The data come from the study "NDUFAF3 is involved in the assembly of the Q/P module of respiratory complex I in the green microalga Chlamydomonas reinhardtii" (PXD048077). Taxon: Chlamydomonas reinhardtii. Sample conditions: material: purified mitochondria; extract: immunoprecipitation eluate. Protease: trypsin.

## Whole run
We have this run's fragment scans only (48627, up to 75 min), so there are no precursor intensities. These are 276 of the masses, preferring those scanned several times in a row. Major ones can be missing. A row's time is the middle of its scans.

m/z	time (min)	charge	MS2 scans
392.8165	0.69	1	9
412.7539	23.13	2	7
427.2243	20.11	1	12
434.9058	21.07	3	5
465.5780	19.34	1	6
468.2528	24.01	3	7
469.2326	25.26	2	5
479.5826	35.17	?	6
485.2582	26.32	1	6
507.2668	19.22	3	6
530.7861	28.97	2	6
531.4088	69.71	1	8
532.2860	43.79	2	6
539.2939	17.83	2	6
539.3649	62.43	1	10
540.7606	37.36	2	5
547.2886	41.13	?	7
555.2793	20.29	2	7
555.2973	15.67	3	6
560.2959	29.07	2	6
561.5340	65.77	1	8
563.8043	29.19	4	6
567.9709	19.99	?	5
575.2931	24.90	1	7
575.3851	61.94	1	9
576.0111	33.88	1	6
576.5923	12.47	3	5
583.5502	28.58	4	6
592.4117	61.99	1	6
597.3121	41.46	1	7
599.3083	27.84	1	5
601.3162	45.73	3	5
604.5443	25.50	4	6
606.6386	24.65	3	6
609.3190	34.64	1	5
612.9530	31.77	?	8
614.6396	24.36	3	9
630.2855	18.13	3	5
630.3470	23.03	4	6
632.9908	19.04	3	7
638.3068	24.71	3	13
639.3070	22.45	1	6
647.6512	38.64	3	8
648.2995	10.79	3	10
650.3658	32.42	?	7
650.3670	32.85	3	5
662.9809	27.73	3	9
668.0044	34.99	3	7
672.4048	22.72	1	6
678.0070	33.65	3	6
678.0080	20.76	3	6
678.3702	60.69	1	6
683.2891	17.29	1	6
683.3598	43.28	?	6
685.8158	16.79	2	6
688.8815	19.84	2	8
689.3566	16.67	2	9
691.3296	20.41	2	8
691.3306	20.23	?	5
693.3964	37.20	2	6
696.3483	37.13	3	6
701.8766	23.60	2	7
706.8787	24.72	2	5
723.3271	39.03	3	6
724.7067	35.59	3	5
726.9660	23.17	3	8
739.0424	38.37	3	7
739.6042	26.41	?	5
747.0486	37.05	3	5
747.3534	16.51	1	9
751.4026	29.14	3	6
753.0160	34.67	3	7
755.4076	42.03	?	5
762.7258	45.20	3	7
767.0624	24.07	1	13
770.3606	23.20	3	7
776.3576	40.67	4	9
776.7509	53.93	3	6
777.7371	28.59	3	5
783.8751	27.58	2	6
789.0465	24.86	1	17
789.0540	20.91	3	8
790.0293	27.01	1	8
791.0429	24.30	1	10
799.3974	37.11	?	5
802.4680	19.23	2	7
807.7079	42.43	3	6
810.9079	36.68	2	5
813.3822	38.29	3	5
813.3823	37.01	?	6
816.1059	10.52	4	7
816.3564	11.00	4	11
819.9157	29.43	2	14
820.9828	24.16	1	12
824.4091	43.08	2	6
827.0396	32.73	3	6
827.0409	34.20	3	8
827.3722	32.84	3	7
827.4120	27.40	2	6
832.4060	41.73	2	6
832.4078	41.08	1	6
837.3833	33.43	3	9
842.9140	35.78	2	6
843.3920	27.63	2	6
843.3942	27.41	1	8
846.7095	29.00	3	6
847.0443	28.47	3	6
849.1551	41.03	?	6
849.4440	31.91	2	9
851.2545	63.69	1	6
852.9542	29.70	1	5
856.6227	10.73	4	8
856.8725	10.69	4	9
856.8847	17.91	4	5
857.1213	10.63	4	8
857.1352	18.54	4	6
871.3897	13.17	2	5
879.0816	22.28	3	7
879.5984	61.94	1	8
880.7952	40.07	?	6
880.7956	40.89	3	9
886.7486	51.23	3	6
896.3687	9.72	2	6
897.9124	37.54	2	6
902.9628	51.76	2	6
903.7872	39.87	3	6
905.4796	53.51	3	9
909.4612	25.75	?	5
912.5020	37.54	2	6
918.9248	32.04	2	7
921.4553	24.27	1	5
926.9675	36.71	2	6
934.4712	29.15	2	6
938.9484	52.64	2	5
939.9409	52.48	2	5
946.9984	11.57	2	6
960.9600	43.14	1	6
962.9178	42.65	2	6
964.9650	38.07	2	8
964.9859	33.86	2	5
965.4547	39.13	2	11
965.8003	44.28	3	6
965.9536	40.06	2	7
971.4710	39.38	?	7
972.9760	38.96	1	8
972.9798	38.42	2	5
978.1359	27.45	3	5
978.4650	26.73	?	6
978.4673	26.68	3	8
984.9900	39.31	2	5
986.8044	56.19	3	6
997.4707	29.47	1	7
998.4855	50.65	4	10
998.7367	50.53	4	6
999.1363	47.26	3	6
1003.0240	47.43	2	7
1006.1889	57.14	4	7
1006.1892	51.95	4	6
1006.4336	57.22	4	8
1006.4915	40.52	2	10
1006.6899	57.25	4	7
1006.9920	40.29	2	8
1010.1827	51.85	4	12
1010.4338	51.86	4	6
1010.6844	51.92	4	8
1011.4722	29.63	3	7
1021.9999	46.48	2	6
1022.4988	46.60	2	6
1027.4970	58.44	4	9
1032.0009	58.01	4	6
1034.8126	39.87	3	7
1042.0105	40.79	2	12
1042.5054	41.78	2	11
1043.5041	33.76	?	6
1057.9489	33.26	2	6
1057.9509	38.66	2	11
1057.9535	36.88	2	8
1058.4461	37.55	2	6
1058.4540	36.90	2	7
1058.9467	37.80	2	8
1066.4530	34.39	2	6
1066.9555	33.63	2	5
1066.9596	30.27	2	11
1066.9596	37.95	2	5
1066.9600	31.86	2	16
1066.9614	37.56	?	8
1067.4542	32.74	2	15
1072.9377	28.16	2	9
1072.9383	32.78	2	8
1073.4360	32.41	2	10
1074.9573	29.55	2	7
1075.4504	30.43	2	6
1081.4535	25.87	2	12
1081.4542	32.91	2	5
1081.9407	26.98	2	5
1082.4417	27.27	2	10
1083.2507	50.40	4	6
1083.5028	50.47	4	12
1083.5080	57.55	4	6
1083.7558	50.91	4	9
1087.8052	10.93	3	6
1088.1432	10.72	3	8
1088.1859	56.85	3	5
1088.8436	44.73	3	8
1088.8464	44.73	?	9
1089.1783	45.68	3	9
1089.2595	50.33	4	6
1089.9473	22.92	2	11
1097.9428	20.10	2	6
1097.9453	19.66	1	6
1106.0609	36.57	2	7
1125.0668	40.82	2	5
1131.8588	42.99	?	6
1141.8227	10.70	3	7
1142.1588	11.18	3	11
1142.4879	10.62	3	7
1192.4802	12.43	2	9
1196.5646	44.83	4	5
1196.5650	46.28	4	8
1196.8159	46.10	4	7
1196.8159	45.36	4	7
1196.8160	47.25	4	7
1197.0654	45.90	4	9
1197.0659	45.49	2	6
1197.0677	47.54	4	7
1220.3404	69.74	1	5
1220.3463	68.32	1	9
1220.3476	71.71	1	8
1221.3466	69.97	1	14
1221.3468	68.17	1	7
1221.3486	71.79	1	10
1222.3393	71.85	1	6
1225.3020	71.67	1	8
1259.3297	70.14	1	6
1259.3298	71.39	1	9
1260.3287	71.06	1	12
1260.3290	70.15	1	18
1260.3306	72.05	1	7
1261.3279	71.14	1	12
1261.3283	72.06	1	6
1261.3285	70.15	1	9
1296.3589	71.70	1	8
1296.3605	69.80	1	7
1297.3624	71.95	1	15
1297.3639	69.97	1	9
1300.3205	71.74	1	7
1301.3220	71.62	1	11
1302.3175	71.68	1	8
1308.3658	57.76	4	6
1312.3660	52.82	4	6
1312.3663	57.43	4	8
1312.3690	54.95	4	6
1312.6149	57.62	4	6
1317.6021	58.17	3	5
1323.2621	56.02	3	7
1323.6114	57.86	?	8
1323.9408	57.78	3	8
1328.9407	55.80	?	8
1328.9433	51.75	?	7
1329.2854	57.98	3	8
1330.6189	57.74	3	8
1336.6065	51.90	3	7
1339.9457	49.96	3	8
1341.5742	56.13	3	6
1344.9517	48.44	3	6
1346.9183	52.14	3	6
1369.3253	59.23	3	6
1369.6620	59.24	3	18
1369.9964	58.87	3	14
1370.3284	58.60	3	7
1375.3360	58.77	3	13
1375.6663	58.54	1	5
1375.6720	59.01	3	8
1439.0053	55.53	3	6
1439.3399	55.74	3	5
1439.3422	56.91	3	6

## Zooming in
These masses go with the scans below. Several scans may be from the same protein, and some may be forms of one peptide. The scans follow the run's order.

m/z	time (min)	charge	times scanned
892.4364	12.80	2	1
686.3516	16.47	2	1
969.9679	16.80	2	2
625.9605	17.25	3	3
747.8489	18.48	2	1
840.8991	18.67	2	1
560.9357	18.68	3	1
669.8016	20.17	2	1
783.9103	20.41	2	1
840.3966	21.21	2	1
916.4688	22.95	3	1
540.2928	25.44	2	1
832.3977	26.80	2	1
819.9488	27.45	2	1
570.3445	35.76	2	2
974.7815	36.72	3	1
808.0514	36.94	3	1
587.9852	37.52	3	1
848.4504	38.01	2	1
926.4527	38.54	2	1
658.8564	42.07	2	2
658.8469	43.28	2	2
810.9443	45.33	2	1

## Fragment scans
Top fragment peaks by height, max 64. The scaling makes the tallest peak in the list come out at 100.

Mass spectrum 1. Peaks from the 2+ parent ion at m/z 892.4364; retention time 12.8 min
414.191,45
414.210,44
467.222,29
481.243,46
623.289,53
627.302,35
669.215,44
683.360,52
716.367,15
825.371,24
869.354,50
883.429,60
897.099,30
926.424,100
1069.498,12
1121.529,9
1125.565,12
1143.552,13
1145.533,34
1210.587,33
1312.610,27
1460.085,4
Rank 1: AAASTATAAAATTTGC[Carbamidomethyl]TGTK
Probability: 0.80
Protein: Uncharacterized protein (CHLRE_01g016001v5, A0A2K3E5X7), if the peptide is right
Identified fragments: 623.289 [y6], 716.367 [b9], 883.429 [prec-H2O++], 926.424 [y9], 1121.529 [y12-H2O], 1210.587 [y13]

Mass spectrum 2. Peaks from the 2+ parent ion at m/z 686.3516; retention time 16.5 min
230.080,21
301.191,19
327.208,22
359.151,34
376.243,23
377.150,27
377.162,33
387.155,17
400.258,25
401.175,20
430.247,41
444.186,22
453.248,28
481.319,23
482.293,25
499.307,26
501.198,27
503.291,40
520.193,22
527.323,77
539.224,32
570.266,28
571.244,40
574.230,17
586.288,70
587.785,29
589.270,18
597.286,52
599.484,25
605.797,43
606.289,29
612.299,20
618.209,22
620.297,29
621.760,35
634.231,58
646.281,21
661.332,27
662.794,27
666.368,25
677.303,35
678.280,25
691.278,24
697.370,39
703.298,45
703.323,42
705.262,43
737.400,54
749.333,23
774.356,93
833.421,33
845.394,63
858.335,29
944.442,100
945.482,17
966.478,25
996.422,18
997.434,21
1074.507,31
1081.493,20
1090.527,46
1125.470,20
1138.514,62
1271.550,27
Rank 1: TVVGAVAAGGGAGGGDR
Probability: 0.90
Protein: Uncharacterized protein (CHLRE_01g016001v5, A0A2K3E5X7)
Identified fragments: 230.080 [GGD internal], 387.155 [y4-NH3], 444.186 [y5-NH3], 527.323 [b6], 586.288 [y15++], 589.270 [y7], 646.281 [y8], 703.323 [y9], 774.356 [y10], 845.394 [y11], 944.442 [y12]

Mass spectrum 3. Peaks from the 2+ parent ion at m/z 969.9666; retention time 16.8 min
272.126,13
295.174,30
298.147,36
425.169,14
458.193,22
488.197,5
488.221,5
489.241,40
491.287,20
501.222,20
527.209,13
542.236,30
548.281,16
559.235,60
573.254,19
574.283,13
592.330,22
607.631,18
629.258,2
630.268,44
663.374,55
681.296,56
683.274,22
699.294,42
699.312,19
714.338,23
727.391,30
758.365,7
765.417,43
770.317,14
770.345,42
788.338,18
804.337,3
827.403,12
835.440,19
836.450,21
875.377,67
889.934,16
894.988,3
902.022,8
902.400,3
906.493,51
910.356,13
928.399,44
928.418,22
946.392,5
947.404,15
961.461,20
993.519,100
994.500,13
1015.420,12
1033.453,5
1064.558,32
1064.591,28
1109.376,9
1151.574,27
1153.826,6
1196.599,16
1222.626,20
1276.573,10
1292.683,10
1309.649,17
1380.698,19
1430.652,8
Rank 1: AATDAEASASASAATATATTAK
Probability: 0.99
Protein: Uncharacterized protein (CHLRE_06g296500v5, A8IPD5)
Identified fragments: 272.126 [AEA internal], 491.287 [y5], 559.235 [b6], 592.330 [y6], 630.268 [b7], 663.374 [y7], 699.294 [b8-H2O], 770.345 [b9-H2O], 788.338 [b9], 835.440 [y9], 875.377 [b10], 889.934 [y20-H2O++], 906.493 [y10], 928.399 [b11-H2O], 961.461 [prec-NH3++], 993.519 [y11], 1015.420 [b12-H2O], 1033.453 [b12], 1064.558 [y12], 1151.574 [y13], 1222.626 [y14], 1276.573 [b15], 1309.649 [y15], 1380.698 [y16], 1430.652 [b17-H2O]

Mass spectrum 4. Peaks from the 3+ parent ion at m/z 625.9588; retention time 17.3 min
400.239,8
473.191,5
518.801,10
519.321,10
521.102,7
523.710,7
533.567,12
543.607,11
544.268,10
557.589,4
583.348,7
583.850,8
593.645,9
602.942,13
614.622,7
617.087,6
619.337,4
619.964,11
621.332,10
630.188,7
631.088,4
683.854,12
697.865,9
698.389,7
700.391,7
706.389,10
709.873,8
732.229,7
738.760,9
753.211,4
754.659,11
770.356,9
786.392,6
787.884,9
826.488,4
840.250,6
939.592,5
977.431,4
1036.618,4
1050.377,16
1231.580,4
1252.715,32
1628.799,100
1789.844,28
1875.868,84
Rank 1: SC[Carbamidomethyl]GC[Carbamidomethyl]C[Carbamidomethyl]SQPLKAGGLPQR
Probability: 0.90
Protein: Uncharacterized protein (CHLRE_06g296500v5, A8IPD5)
Identified fragments: 543.607 [y15+++], 619.964 [prec-H2O+++], 697.865 [y13-NH3++], 698.389 [y7], 706.389 [y13++], 786.392 [y14++], 826.488 [y8], 840.250 [b7], 939.592 [y9], 1036.618 [y10], 1050.377 [b9], 1628.799 [y15], 1875.868 [prec]

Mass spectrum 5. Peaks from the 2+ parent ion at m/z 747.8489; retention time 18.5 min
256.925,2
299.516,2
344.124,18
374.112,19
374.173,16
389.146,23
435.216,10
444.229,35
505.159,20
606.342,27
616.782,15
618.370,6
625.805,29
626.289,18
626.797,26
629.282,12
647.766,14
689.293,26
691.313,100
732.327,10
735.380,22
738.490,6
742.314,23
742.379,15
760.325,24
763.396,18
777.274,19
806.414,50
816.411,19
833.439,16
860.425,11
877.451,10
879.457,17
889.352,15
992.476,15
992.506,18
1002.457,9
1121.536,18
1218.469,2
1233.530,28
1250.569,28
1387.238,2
Rank 1: IMEEDAAEMATKR
Probability: 0.99
Protein: Meiosis-specific nuclear structural protein 1 (CHLRE_17g737100v5, A0A2K3CRG7)
Identified fragments: 374.173 [b3], 505.159 [MEED internal], 606.342 [y5], 616.782 [y11-H2O++], 689.293 [b6], 691.313 [y12++], 732.327 [a7], 735.380 [y6], 742.314 [b7-H2O], 760.325 [b7], 806.414 [y7], 860.425 [y8-NH3], 877.451 [y8], 889.352 [b8], 992.476 [y9], 1121.536 [y10], 1233.530 [y11-NH3], 1250.569 [y11]

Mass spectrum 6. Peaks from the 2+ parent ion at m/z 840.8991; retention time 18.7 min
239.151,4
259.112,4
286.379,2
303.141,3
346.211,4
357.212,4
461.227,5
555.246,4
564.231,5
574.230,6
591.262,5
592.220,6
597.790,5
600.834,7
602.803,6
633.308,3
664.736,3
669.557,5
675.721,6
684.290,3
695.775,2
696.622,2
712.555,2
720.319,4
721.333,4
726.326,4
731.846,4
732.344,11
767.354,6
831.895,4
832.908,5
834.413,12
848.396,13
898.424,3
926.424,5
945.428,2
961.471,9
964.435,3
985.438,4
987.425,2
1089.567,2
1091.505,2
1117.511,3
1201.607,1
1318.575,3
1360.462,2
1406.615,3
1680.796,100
Rank 1: FAEDEKLEQMNAQK
Probability: 0.99
Protein: Meiosis-specific nuclear structural protein 1 (CHLRE_17g737100v5, A0A2K3CRG7)
Identified fragments: 346.211 [y3], 564.231 [a5], 592.220 [b5], 720.319 [b6], 731.846 [y12++], 767.354 [y13++], 831.895 [prec-H2O++], 848.396 [y7], 945.428 [b8-NH3], 961.471 [y8], 1089.567 [y9], 1201.607 [y10-NH3], 1318.575 [b11-NH3], 1406.615 [b12]

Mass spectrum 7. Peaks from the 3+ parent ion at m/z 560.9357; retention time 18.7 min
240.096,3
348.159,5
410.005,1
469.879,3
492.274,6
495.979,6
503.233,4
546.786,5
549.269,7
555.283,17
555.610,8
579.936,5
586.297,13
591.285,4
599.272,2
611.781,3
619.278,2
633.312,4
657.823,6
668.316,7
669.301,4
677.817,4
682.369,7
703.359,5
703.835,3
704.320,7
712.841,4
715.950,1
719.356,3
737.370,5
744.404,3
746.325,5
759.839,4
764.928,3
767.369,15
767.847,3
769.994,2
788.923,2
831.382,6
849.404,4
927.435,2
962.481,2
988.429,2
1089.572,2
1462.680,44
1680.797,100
Rank 1: FAEDEKLEQMNAQK
Probability: 0.99
Protein: Meiosis-specific nuclear structural protein 1 (CHLRE_17g737100v5, A0A2K3CRG7)
Identified fragments: 348.159 [b3], 591.285 [y5], 719.356 [y6], 767.369 [y13++], 767.847 [b13++], 831.382 [y7-NH3], 1089.572 [y9], 1462.680 [y12], 1680.797 [prec]

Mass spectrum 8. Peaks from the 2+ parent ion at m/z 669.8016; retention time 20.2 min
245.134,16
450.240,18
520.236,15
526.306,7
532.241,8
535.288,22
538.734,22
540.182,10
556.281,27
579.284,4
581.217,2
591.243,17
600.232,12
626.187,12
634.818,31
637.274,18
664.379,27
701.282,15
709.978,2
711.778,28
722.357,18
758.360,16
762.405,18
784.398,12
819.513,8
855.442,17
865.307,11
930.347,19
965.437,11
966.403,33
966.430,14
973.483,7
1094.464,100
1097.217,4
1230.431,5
Relative to scan 5, this peptide measures about 156.09 Da lighter. Shifted by that mass: scan 5's y5 to 450.240 (y4 here), y6 to 579.284 (y5 here), y10 to 965.437 (y9 here), y11 to 1094.464 (y10 here).
Rank 1: IMEEDAAEMATK
Probability: 0.90
Protein: Meiosis-specific nuclear structural protein 1 (CHLRE_17g737100v5, A0A2K3CRG7)
Identified fragments: 245.134 [b2], 450.240 [y4], 538.734 [y10-H2O++], 579.284 [y5], 600.232 [b5-H2O], 965.437 [y9], 1094.464 [y10]

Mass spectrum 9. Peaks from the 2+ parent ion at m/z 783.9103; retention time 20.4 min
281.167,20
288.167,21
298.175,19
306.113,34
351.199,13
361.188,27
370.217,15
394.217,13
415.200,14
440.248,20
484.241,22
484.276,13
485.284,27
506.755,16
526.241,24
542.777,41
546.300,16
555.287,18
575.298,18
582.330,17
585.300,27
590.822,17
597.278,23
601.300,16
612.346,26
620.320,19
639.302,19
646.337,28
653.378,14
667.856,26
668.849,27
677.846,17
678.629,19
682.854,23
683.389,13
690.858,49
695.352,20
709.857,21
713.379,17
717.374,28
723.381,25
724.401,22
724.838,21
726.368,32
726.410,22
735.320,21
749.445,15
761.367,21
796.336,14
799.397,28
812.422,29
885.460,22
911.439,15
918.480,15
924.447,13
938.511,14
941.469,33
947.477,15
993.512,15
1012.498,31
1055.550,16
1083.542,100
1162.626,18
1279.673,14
Rank 1: AKQAAEAEAAAAPVTAP
Probability: 0.90
Protein: methionine--tRNA ligase (CHLRE_12g487100v5, A0A2K3D2C1)
Identified fragments: 298.175 [PVT internal], 484.276 [y5], 506.755 [b11++], 690.858 [b15++], 717.374 [b16-H2O++], 726.368 [b16++], 799.397 [b8], 924.447 [b10-NH3], 941.469 [b10], 1012.498 [b11], 1055.550 [a12], 1083.542 [b12], 1279.673 [b14]

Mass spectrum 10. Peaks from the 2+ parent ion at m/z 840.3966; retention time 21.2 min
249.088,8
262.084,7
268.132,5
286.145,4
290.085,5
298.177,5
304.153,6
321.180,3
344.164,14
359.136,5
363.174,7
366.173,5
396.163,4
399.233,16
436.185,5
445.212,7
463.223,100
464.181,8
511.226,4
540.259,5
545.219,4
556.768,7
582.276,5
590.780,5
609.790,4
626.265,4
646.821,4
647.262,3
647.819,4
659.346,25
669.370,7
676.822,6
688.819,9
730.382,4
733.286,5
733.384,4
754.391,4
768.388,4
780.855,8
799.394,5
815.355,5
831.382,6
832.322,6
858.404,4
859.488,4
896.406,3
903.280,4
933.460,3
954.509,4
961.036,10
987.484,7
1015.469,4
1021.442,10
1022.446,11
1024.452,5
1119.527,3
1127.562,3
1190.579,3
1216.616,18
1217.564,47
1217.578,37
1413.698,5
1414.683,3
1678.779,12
Rank 1: TTTC[Carbamidomethyl]PTC[Carbamidomethyl]KAPVPVM[Oxidation]T
Probability: 0.99
Protein: Uncharacterized protein (CHLRE_06g296500v5, A8IPD5)
Identified fragments: 249.088 [y2-H2O], 262.084 [TC[Carbamidomethyl] internal], 286.145 [b3-H2O], 304.153 [b3], 344.164 [PVM[Oxidation] internal], 359.136 [TC[Carbamidomethyl]P internal], 366.173 [y3], 436.185 [a4], 445.212 [y4-H2O], 463.223 [y4], 464.181 [b4], 511.226 [b9++], 659.346 [y6], 688.819 [y12++], 730.382 [y7], 780.855 [b14++], 831.382 [prec-H2O++], 954.509 [y9-CH4SO], 1021.442 [b9], 1022.446 [b9 13C], 1216.616 [y11], 1217.564 [b11], 1413.698 [b13]

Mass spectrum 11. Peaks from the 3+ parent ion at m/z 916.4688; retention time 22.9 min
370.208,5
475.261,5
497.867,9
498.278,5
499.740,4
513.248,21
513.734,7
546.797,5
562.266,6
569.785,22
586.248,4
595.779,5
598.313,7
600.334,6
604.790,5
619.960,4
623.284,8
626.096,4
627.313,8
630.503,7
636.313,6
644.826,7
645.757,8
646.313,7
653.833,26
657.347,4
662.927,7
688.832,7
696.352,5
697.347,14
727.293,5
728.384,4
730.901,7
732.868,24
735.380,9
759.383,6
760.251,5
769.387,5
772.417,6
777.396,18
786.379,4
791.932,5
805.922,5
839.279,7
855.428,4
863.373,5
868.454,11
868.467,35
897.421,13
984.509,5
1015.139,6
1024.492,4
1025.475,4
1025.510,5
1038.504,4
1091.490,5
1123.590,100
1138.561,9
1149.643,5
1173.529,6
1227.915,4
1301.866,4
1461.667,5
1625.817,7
Rank 1: QQQQQQQQLSVSAAAPSAPPAQAASAR
Probability: 0.90
Protein: Uncharacterized protein (CHLRE_01g016001v5, A0A2K3E5X7)
Identified fragments: 370.208 [QQL internal], 475.261 [y5], 513.248 [b4], 623.284 [b5-H2O], 868.467 [y9], 897.421 [b7], 1025.475 [b8], 1123.590 [y12], 1138.561 [b9]

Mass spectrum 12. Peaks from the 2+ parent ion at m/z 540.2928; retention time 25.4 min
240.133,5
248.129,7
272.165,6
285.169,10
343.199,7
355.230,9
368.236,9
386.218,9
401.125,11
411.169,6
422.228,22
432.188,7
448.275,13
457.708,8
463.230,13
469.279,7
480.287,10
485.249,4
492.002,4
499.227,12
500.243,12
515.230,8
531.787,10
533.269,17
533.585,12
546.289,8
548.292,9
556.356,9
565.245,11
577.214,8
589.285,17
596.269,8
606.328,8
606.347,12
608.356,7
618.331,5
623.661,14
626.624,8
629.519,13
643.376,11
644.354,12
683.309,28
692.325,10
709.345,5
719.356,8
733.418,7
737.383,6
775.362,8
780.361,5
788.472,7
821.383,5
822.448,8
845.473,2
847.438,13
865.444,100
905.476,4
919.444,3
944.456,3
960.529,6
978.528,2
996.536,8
Rank 1: TLGAMALTSSK
Probability: 0.90
Protein: 4-aminobutyrate aminotransferase (CHLRE_09g413750v5, A0A2K3DFW6)
Identified fragments: 272.165 [b3], 343.199 [b4], 422.228 [y4], 531.787 [prec-NH3++], 606.347 [y6], 737.383 [y7], 847.438 [y9-H2O], 865.444 [y9], 960.529 [y10-H2O], 978.528 [y10]

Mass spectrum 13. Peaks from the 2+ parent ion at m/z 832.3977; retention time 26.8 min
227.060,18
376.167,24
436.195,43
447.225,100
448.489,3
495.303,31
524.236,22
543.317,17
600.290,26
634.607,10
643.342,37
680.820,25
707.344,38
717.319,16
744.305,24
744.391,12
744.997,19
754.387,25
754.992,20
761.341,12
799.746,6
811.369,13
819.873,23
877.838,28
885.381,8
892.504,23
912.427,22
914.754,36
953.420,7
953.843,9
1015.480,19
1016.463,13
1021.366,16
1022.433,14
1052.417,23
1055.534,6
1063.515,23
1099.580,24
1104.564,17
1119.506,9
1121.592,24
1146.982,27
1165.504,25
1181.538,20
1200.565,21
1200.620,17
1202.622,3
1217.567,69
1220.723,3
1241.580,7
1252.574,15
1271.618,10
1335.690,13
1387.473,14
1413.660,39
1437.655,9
Against scan 10, the neutral mass is about 16.00 Da lighter. Shared peaks include scan 10's b11. Moved by the same mass, divided by the ion's charge: that scan's y4 to 447.225, y6 to 643.342, y11 to 1200.620, y12++ to 680.820.
Rank 1: TTTC[Carbamidomethyl]PTC[Carbamidomethyl]KAPVPVMT
Probability: 0.90
Protein: Uncharacterized protein (CHLRE_06g296500v5, A8IPD5)
Identified fragments: 447.225 [y4], 600.290 [b11-H2O++], 643.342 [y6], 680.820 [y12++], 707.344 [b13++], 1200.620 [y11], 1217.567 [b11], 1413.660 [b13]

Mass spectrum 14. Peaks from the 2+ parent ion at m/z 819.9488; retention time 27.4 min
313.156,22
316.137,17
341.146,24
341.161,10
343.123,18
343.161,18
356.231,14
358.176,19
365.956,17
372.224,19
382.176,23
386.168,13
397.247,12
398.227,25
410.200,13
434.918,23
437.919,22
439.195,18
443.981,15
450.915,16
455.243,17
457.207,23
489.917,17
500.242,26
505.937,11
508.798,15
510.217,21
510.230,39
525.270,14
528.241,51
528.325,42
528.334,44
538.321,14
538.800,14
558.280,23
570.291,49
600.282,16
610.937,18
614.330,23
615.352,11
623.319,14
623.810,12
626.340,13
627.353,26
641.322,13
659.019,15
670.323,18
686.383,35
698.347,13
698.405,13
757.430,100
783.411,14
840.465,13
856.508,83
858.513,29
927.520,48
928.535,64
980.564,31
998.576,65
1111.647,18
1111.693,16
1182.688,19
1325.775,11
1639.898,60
Rank 1: GGEAAAAIAAVAASPGAKR
Probability: 0.99
Protein: Uncharacterized protein (CHLRE_06g296500v5, A8IPD5)
Identified fragments: 343.161 [EAAA internal], 386.168 [b5], 439.195 [b6-H2O], 457.207 [b6], 500.242 [a7], 510.230 [b7-H2O], 528.241 [b7], 528.325 [y5], 615.352 [y6], 623.319 [b8-H2O], 641.322 [b8], 686.383 [y7], 698.405 [y16++], 757.430 [y8], 783.411 [b10], 856.508 [y9], 927.520 [y10], 980.564 [y11-H2O], 998.576 [y11], 1111.647 [y12], 1182.688 [y13]

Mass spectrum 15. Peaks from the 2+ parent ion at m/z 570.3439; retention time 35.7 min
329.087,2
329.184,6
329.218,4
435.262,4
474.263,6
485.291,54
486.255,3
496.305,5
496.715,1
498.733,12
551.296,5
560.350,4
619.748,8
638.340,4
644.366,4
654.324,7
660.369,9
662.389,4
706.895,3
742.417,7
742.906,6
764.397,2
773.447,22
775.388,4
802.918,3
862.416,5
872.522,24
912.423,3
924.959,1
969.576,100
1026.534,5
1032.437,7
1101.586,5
Rank 1: GLPVLSVAGAGAK
Probability: 0.90
Protein: THIF-type NAD/FAD binding fold domain-containing protein (CHLRE_03g159400v5, A0A2K3DW95)
Identified fragments: 329.184 [y4-NH3], 474.263 [y6], 485.291 [y11++], 660.369 [y8], 773.447 [y9], 872.522 [y10], 969.576 [y11]

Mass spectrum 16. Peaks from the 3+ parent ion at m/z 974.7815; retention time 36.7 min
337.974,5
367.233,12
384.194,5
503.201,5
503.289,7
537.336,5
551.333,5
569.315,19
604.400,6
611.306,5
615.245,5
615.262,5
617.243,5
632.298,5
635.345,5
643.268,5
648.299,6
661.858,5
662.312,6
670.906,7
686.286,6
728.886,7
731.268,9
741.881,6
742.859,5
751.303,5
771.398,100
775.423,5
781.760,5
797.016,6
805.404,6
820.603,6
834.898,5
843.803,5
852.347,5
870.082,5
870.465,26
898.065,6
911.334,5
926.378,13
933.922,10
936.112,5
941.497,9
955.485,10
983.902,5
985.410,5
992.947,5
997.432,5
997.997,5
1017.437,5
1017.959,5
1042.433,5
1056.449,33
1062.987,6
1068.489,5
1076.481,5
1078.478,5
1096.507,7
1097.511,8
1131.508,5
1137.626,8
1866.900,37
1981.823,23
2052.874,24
Rank 1: GGGGASGGGGGGGGAAAPC[Carbamidomethyl]ELDDPVAVPADELAR
Probability: 0.90
Protein: Uncharacterized protein (CHLRE_01g016001v5, A0A2K3E5X7)
Identified fragments: 367.233 [PVAV internal], 569.315 [y11++], 615.245 [b10], 771.398 [y7], 805.404 [y15++], 870.465 [y8], 941.497 [y9], 985.410 [b16], 1056.449 [b17], 1097.511 [y22++], 1137.626 [y11], 1866.900 [y17], 1981.823 [b25], 2052.874 [b26]

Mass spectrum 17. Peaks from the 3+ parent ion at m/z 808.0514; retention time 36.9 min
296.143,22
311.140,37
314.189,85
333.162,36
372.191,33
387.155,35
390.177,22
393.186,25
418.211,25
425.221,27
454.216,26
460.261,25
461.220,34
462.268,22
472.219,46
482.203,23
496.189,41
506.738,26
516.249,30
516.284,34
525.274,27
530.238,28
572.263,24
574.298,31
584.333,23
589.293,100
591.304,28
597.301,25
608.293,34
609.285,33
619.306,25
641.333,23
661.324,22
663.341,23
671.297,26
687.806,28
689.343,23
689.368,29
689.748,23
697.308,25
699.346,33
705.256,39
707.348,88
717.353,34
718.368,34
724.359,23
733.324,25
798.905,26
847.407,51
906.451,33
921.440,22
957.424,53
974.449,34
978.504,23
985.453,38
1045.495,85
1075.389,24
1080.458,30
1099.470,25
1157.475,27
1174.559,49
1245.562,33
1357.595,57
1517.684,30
Rank 1: AFNQFVAGAAAEAEAQEQENQAK
Probability: 0.99
Protein: Meiosis-specific nuclear structural protein 1 (CHLRE_17g737100v5, A0A2K3CRG7)
Identified fragments: 333.162 [b3], 390.177 [FNQ internal], 461.220 [b4], 572.263 [y5-NH3], 589.293 [y5], 608.293 [b5], 687.806 [y12++], 689.343 [b6-H2O], 699.346 [y6-H2O], 707.348 [b6], 717.353 [y6], 906.451 [b9], 957.424 [y8-NH3], 974.449 [y8], 1045.495 [y9], 1245.562 [y11], 1357.595 [y12-NH3]

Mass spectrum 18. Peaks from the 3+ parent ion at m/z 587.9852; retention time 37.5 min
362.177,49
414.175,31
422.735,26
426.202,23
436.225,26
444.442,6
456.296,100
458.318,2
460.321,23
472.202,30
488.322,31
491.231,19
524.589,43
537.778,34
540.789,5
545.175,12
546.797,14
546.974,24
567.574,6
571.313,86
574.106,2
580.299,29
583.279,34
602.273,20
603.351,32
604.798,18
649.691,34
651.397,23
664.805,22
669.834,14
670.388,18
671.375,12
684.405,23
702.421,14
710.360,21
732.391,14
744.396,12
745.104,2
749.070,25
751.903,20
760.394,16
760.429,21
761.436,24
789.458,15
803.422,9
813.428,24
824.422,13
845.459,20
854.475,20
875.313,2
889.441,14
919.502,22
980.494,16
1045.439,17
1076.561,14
Rank 1: LKFVDVSESSVDPLAR
Probability: 0.99
Protein: THIF-type NAD/FAD binding fold domain-containing protein (CHLRE_03g159400v5, A0A2K3DW95)
Identified fragments: 422.735 [y8++], 456.296 [y4], 488.322 [b4], 537.778 [b10-H2O++], 571.313 [y5], 580.299 [y11++], 603.351 [b5], 670.388 [y6], 684.405 [b6-H2O], 702.421 [b6], 789.458 [b7]

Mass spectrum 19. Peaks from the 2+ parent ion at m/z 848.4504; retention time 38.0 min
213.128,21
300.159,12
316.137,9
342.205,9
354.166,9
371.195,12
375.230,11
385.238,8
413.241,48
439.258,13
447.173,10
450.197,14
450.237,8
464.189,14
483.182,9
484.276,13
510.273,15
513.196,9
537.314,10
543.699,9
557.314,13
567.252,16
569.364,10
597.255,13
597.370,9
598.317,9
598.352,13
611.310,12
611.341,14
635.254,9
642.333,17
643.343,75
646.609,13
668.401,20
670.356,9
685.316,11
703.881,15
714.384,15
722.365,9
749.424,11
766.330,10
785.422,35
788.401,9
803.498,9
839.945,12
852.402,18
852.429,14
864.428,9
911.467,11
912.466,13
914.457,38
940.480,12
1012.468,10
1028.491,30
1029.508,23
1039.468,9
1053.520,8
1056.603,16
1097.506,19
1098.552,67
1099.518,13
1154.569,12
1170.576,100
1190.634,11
Rank 1: IADLLAANEAAPELER
Probability: 0.99
Protein: Cilia- and flagella-associated protein 43 (CFAP43, A8JAF2)
Identified fragments: 300.159 [b3], 342.205 [DLL internal], 413.241 [b4], 569.364 [a6], 597.370 [b6], 642.333 [y12++], 643.343 [y5], 668.401 [b7], 714.384 [y6], 785.422 [y7], 839.945 [prec-NH3++], 911.467 [b9], 914.457 [y8], 1028.491 [y9], 1099.518 [y10], 1170.576 [y11]

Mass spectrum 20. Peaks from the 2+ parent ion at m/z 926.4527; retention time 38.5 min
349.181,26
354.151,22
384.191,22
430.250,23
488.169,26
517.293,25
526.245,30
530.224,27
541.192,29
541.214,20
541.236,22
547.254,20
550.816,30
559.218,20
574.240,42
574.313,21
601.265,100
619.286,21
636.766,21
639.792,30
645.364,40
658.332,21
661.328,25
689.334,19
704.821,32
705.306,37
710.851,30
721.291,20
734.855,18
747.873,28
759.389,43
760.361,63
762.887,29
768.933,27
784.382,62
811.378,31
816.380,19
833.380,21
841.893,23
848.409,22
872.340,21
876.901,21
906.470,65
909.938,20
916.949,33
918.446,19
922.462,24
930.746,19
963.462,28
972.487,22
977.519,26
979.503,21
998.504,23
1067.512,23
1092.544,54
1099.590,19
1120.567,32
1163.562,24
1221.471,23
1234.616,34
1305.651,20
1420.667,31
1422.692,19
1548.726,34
Rank 1: LGNFN[Deamidated]AAADAFNAGIDAAK
Probability: 0.75
Other candidates: LGN[Deamidated]FNAAADAFNAGIDAAK 0.20
The doubt is over which residue is modified.
Protein: Uncharacterized protein (CHLRE_06g296500v5, A8IPD5)
Identified fragments, taking the likeliest candidate: 517.293 [y5], 530.224 [b5-NH3], 547.254 [b5], 574.313 [y6], 601.265 [b6-NH3], 645.364 [y7], 689.334 [b7], 710.851 [y15++], 759.389 [y8], 760.361 [b8], 784.382 [y16++], 906.470 [y9], 977.519 [y10], 1092.544 [y11], 1163.562 [y12], 1234.616 [y13], 1305.651 [y14], 1420.667 [y15]

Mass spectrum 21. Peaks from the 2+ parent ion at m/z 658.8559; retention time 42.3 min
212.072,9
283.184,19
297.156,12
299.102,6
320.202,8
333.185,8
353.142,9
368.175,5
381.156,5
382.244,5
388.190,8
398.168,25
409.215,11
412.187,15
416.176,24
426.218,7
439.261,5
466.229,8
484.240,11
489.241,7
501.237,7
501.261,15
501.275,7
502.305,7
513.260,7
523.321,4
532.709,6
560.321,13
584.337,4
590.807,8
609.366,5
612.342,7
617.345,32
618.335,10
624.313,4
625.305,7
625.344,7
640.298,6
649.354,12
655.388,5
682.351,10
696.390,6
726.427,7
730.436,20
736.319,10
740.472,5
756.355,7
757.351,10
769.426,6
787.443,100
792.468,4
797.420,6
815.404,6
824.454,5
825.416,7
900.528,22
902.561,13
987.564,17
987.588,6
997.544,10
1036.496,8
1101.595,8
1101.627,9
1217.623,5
Rank 1: VDNSIGLGNLWK picked at isotope +1
Probability: 0.99
Protein: Uncharacterized protein (CHLRE_06g296500v5, A8IPD5)
Identified fragments: 398.168 [b4-H2O], 416.176 [b4], 560.321 [y4], 617.345 [y5], 649.354 [prec-H2O++], 682.351 [b7-NH3], 730.436 [y6], 787.443 [y7], 900.528 [y8], 987.564 [y9], 1101.595 [y10]

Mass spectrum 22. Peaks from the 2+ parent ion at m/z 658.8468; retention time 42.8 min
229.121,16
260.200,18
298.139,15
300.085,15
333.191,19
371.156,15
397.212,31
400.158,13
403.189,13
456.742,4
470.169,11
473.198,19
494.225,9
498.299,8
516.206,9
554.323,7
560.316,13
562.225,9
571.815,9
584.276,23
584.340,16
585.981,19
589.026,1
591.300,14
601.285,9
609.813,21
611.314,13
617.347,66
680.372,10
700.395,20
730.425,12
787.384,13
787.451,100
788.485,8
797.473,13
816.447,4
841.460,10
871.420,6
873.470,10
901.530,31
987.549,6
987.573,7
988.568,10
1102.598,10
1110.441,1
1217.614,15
Rank 1: VDN[Deamidated]SIGLGNLWK
Probability: 0.95
Protein: Uncharacterized protein (CHLRE_06g296500v5, A8IPD5)
Identified fragments: 333.191 [y2], 560.316 [y4], 617.347 [y5], 730.425 [y6], 787.451 [y7], 871.420 [b9], 987.573 [y9], 1102.598 [y10], 1217.614 [y11]

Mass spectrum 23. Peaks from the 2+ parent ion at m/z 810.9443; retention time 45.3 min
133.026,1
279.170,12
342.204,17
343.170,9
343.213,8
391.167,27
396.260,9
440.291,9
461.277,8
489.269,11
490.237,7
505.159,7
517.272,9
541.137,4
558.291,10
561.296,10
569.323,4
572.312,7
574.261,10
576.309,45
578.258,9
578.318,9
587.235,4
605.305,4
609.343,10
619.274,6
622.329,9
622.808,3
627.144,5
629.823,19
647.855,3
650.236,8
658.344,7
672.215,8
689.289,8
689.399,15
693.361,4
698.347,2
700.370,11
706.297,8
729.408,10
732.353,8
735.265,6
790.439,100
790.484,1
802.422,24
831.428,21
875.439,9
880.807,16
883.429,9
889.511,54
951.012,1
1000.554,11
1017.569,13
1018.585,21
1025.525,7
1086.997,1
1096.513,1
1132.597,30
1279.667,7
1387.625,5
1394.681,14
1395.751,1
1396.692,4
Rank 1: LIDFDQVTLSSLNR
Probability: 0.90
Protein: THIF-type NAD/FAD binding fold domain-containing protein (CHLRE_03g159400v5, A0A2K3DW95)
Identified fragments: 342.204 [b3], 461.277 [a4], 489.269 [b4], 558.291 [y5-H2O], 576.309 [y5], 689.399 [y6], 732.353 [b6], 790.439 [y7], 802.422 [prec-NH3++], 831.428 [b7], 889.511 [y8], 1000.554 [y9-NH3], 1017.569 [y9], 1132.597 [b10], 1279.667 [y11], 1394.681 [y12]

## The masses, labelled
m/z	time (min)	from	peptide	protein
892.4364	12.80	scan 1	AAASTATAAAATTTGC[Carbamidomethyl]TGTK (uncertain)	Uncharacterized protein (A0A2K3E5X7), if the peptide is right
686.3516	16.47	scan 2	TVVGAVAAGGGAGGGDR	Uncharacterized protein (A0A2K3E5X7)
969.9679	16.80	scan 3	AATDAEASASASAATATATTAK	Uncharacterized protein (A8IPD5)
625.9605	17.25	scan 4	SC[Carbamidomethyl]GC[Carbamidomethyl]C[Carbamidomethyl]SQPLKAGGLPQR	Uncharacterized protein (A8IPD5)
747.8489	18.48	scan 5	IMEEDAAEMATKR	Meiosis-specific nuclear structural protein 1 (A0A2K3CRG7)
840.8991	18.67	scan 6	FAEDEKLEQMNAQK	Meiosis-specific nuclear structural protein 1 (A0A2K3CRG7)
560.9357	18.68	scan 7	FAEDEKLEQMNAQK	Meiosis-specific nuclear structural protein 1 (A0A2K3CRG7)
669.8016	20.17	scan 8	IMEEDAAEMATK	Meiosis-specific nuclear structural protein 1 (A0A2K3CRG7)
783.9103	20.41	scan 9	AKQAAEAEAAAAPVTAP	methionine--tRNA ligase (A0A2K3D2C1)
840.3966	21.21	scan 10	TTTC[Carbamidomethyl]PTC[Carbamidomethyl]KAPVPVM[Oxidation]T	Uncharacterized protein (A8IPD5)
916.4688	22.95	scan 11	QQQQQQQQLSVSAAAPSAPPAQAASAR	Uncharacterized protein (A0A2K3E5X7)
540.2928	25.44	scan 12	TLGAMALTSSK	4-aminobutyrate aminotransferase (A0A2K3DFW6)
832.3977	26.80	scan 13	TTTC[Carbamidomethyl]PTC[Carbamidomethyl]KAPVPVMT	Uncharacterized protein (A8IPD5)
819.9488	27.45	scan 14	GGEAAAAIAAVAASPGAKR	Uncharacterized protein (A8IPD5)
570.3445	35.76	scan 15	GLPVLSVAGAGAK	THIF-type NAD/FAD binding fold domain-containing protein (A0A2K3DW95)
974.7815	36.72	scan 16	GGGGASGGGGGGGGAAAPC[Carbamidomethyl]ELDDPVAVPADELAR	Uncharacterized protein (A0A2K3E5X7)
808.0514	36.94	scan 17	AFNQFVAGAAAEAEAQEQENQAK	Meiosis-specific nuclear structural protein 1 (A0A2K3CRG7)
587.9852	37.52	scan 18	LKFVDVSESSVDPLAR	THIF-type NAD/FAD binding fold domain-containing protein (A0A2K3DW95)
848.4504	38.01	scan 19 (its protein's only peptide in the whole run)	IADLLAANEAAPELER	CFAP43 (rests on one peptide)
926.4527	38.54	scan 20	LGNFN[Deamidated]AAADAFNAGIDAAK (site uncertain)	Uncharacterized protein (A8IPD5)
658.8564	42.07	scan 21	VDNSIGLGNLWK picked at isotope +1	Uncharacterized protein (A8IPD5)
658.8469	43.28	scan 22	VDN[Deamidated]SIGLGNLWK	Uncharacterized protein (A8IPD5)
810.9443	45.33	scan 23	LIDFDQVTLSSLNR	THIF-type NAD/FAD binding fold domain-containing protein (A0A2K3DW95)

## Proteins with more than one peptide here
- Scans 2, 11 and 16: 3 peptides of Uncharacterized protein (CHLRE_01g016001v5, A0A2K3E5X7). These scans cover residues 256-282, 681-697 and 804-837 of its 930 residues. Scan 1 may belong here too.
- Scans 3, 4, 10, 13, 14, 20, 21 and 22: 6 peptides of Uncharacterized protein (CHLRE_06g296500v5, A8IPD5). These scans cover residues 115-136, 147-163, 347-365, 374-385 and 619-652 of its 652 residues.
- Scans 5, 6, 7, 8 and 17: 4 peptides of Meiosis-specific nuclear structural protein 1 (CHLRE_17g737100v5, A0A2K3CRG7). These scans cover residues 168-190, 234-246 and 394-407 of its 505 residues.
- Scans 15, 18 and 23: 3 peptides of THIF-type NAD/FAD binding fold domain-containing protein (CHLRE_03g159400v5, A0A2K3DW95). These scans cover residues 117-130, 206-218 and 224-239 of its 469 residues.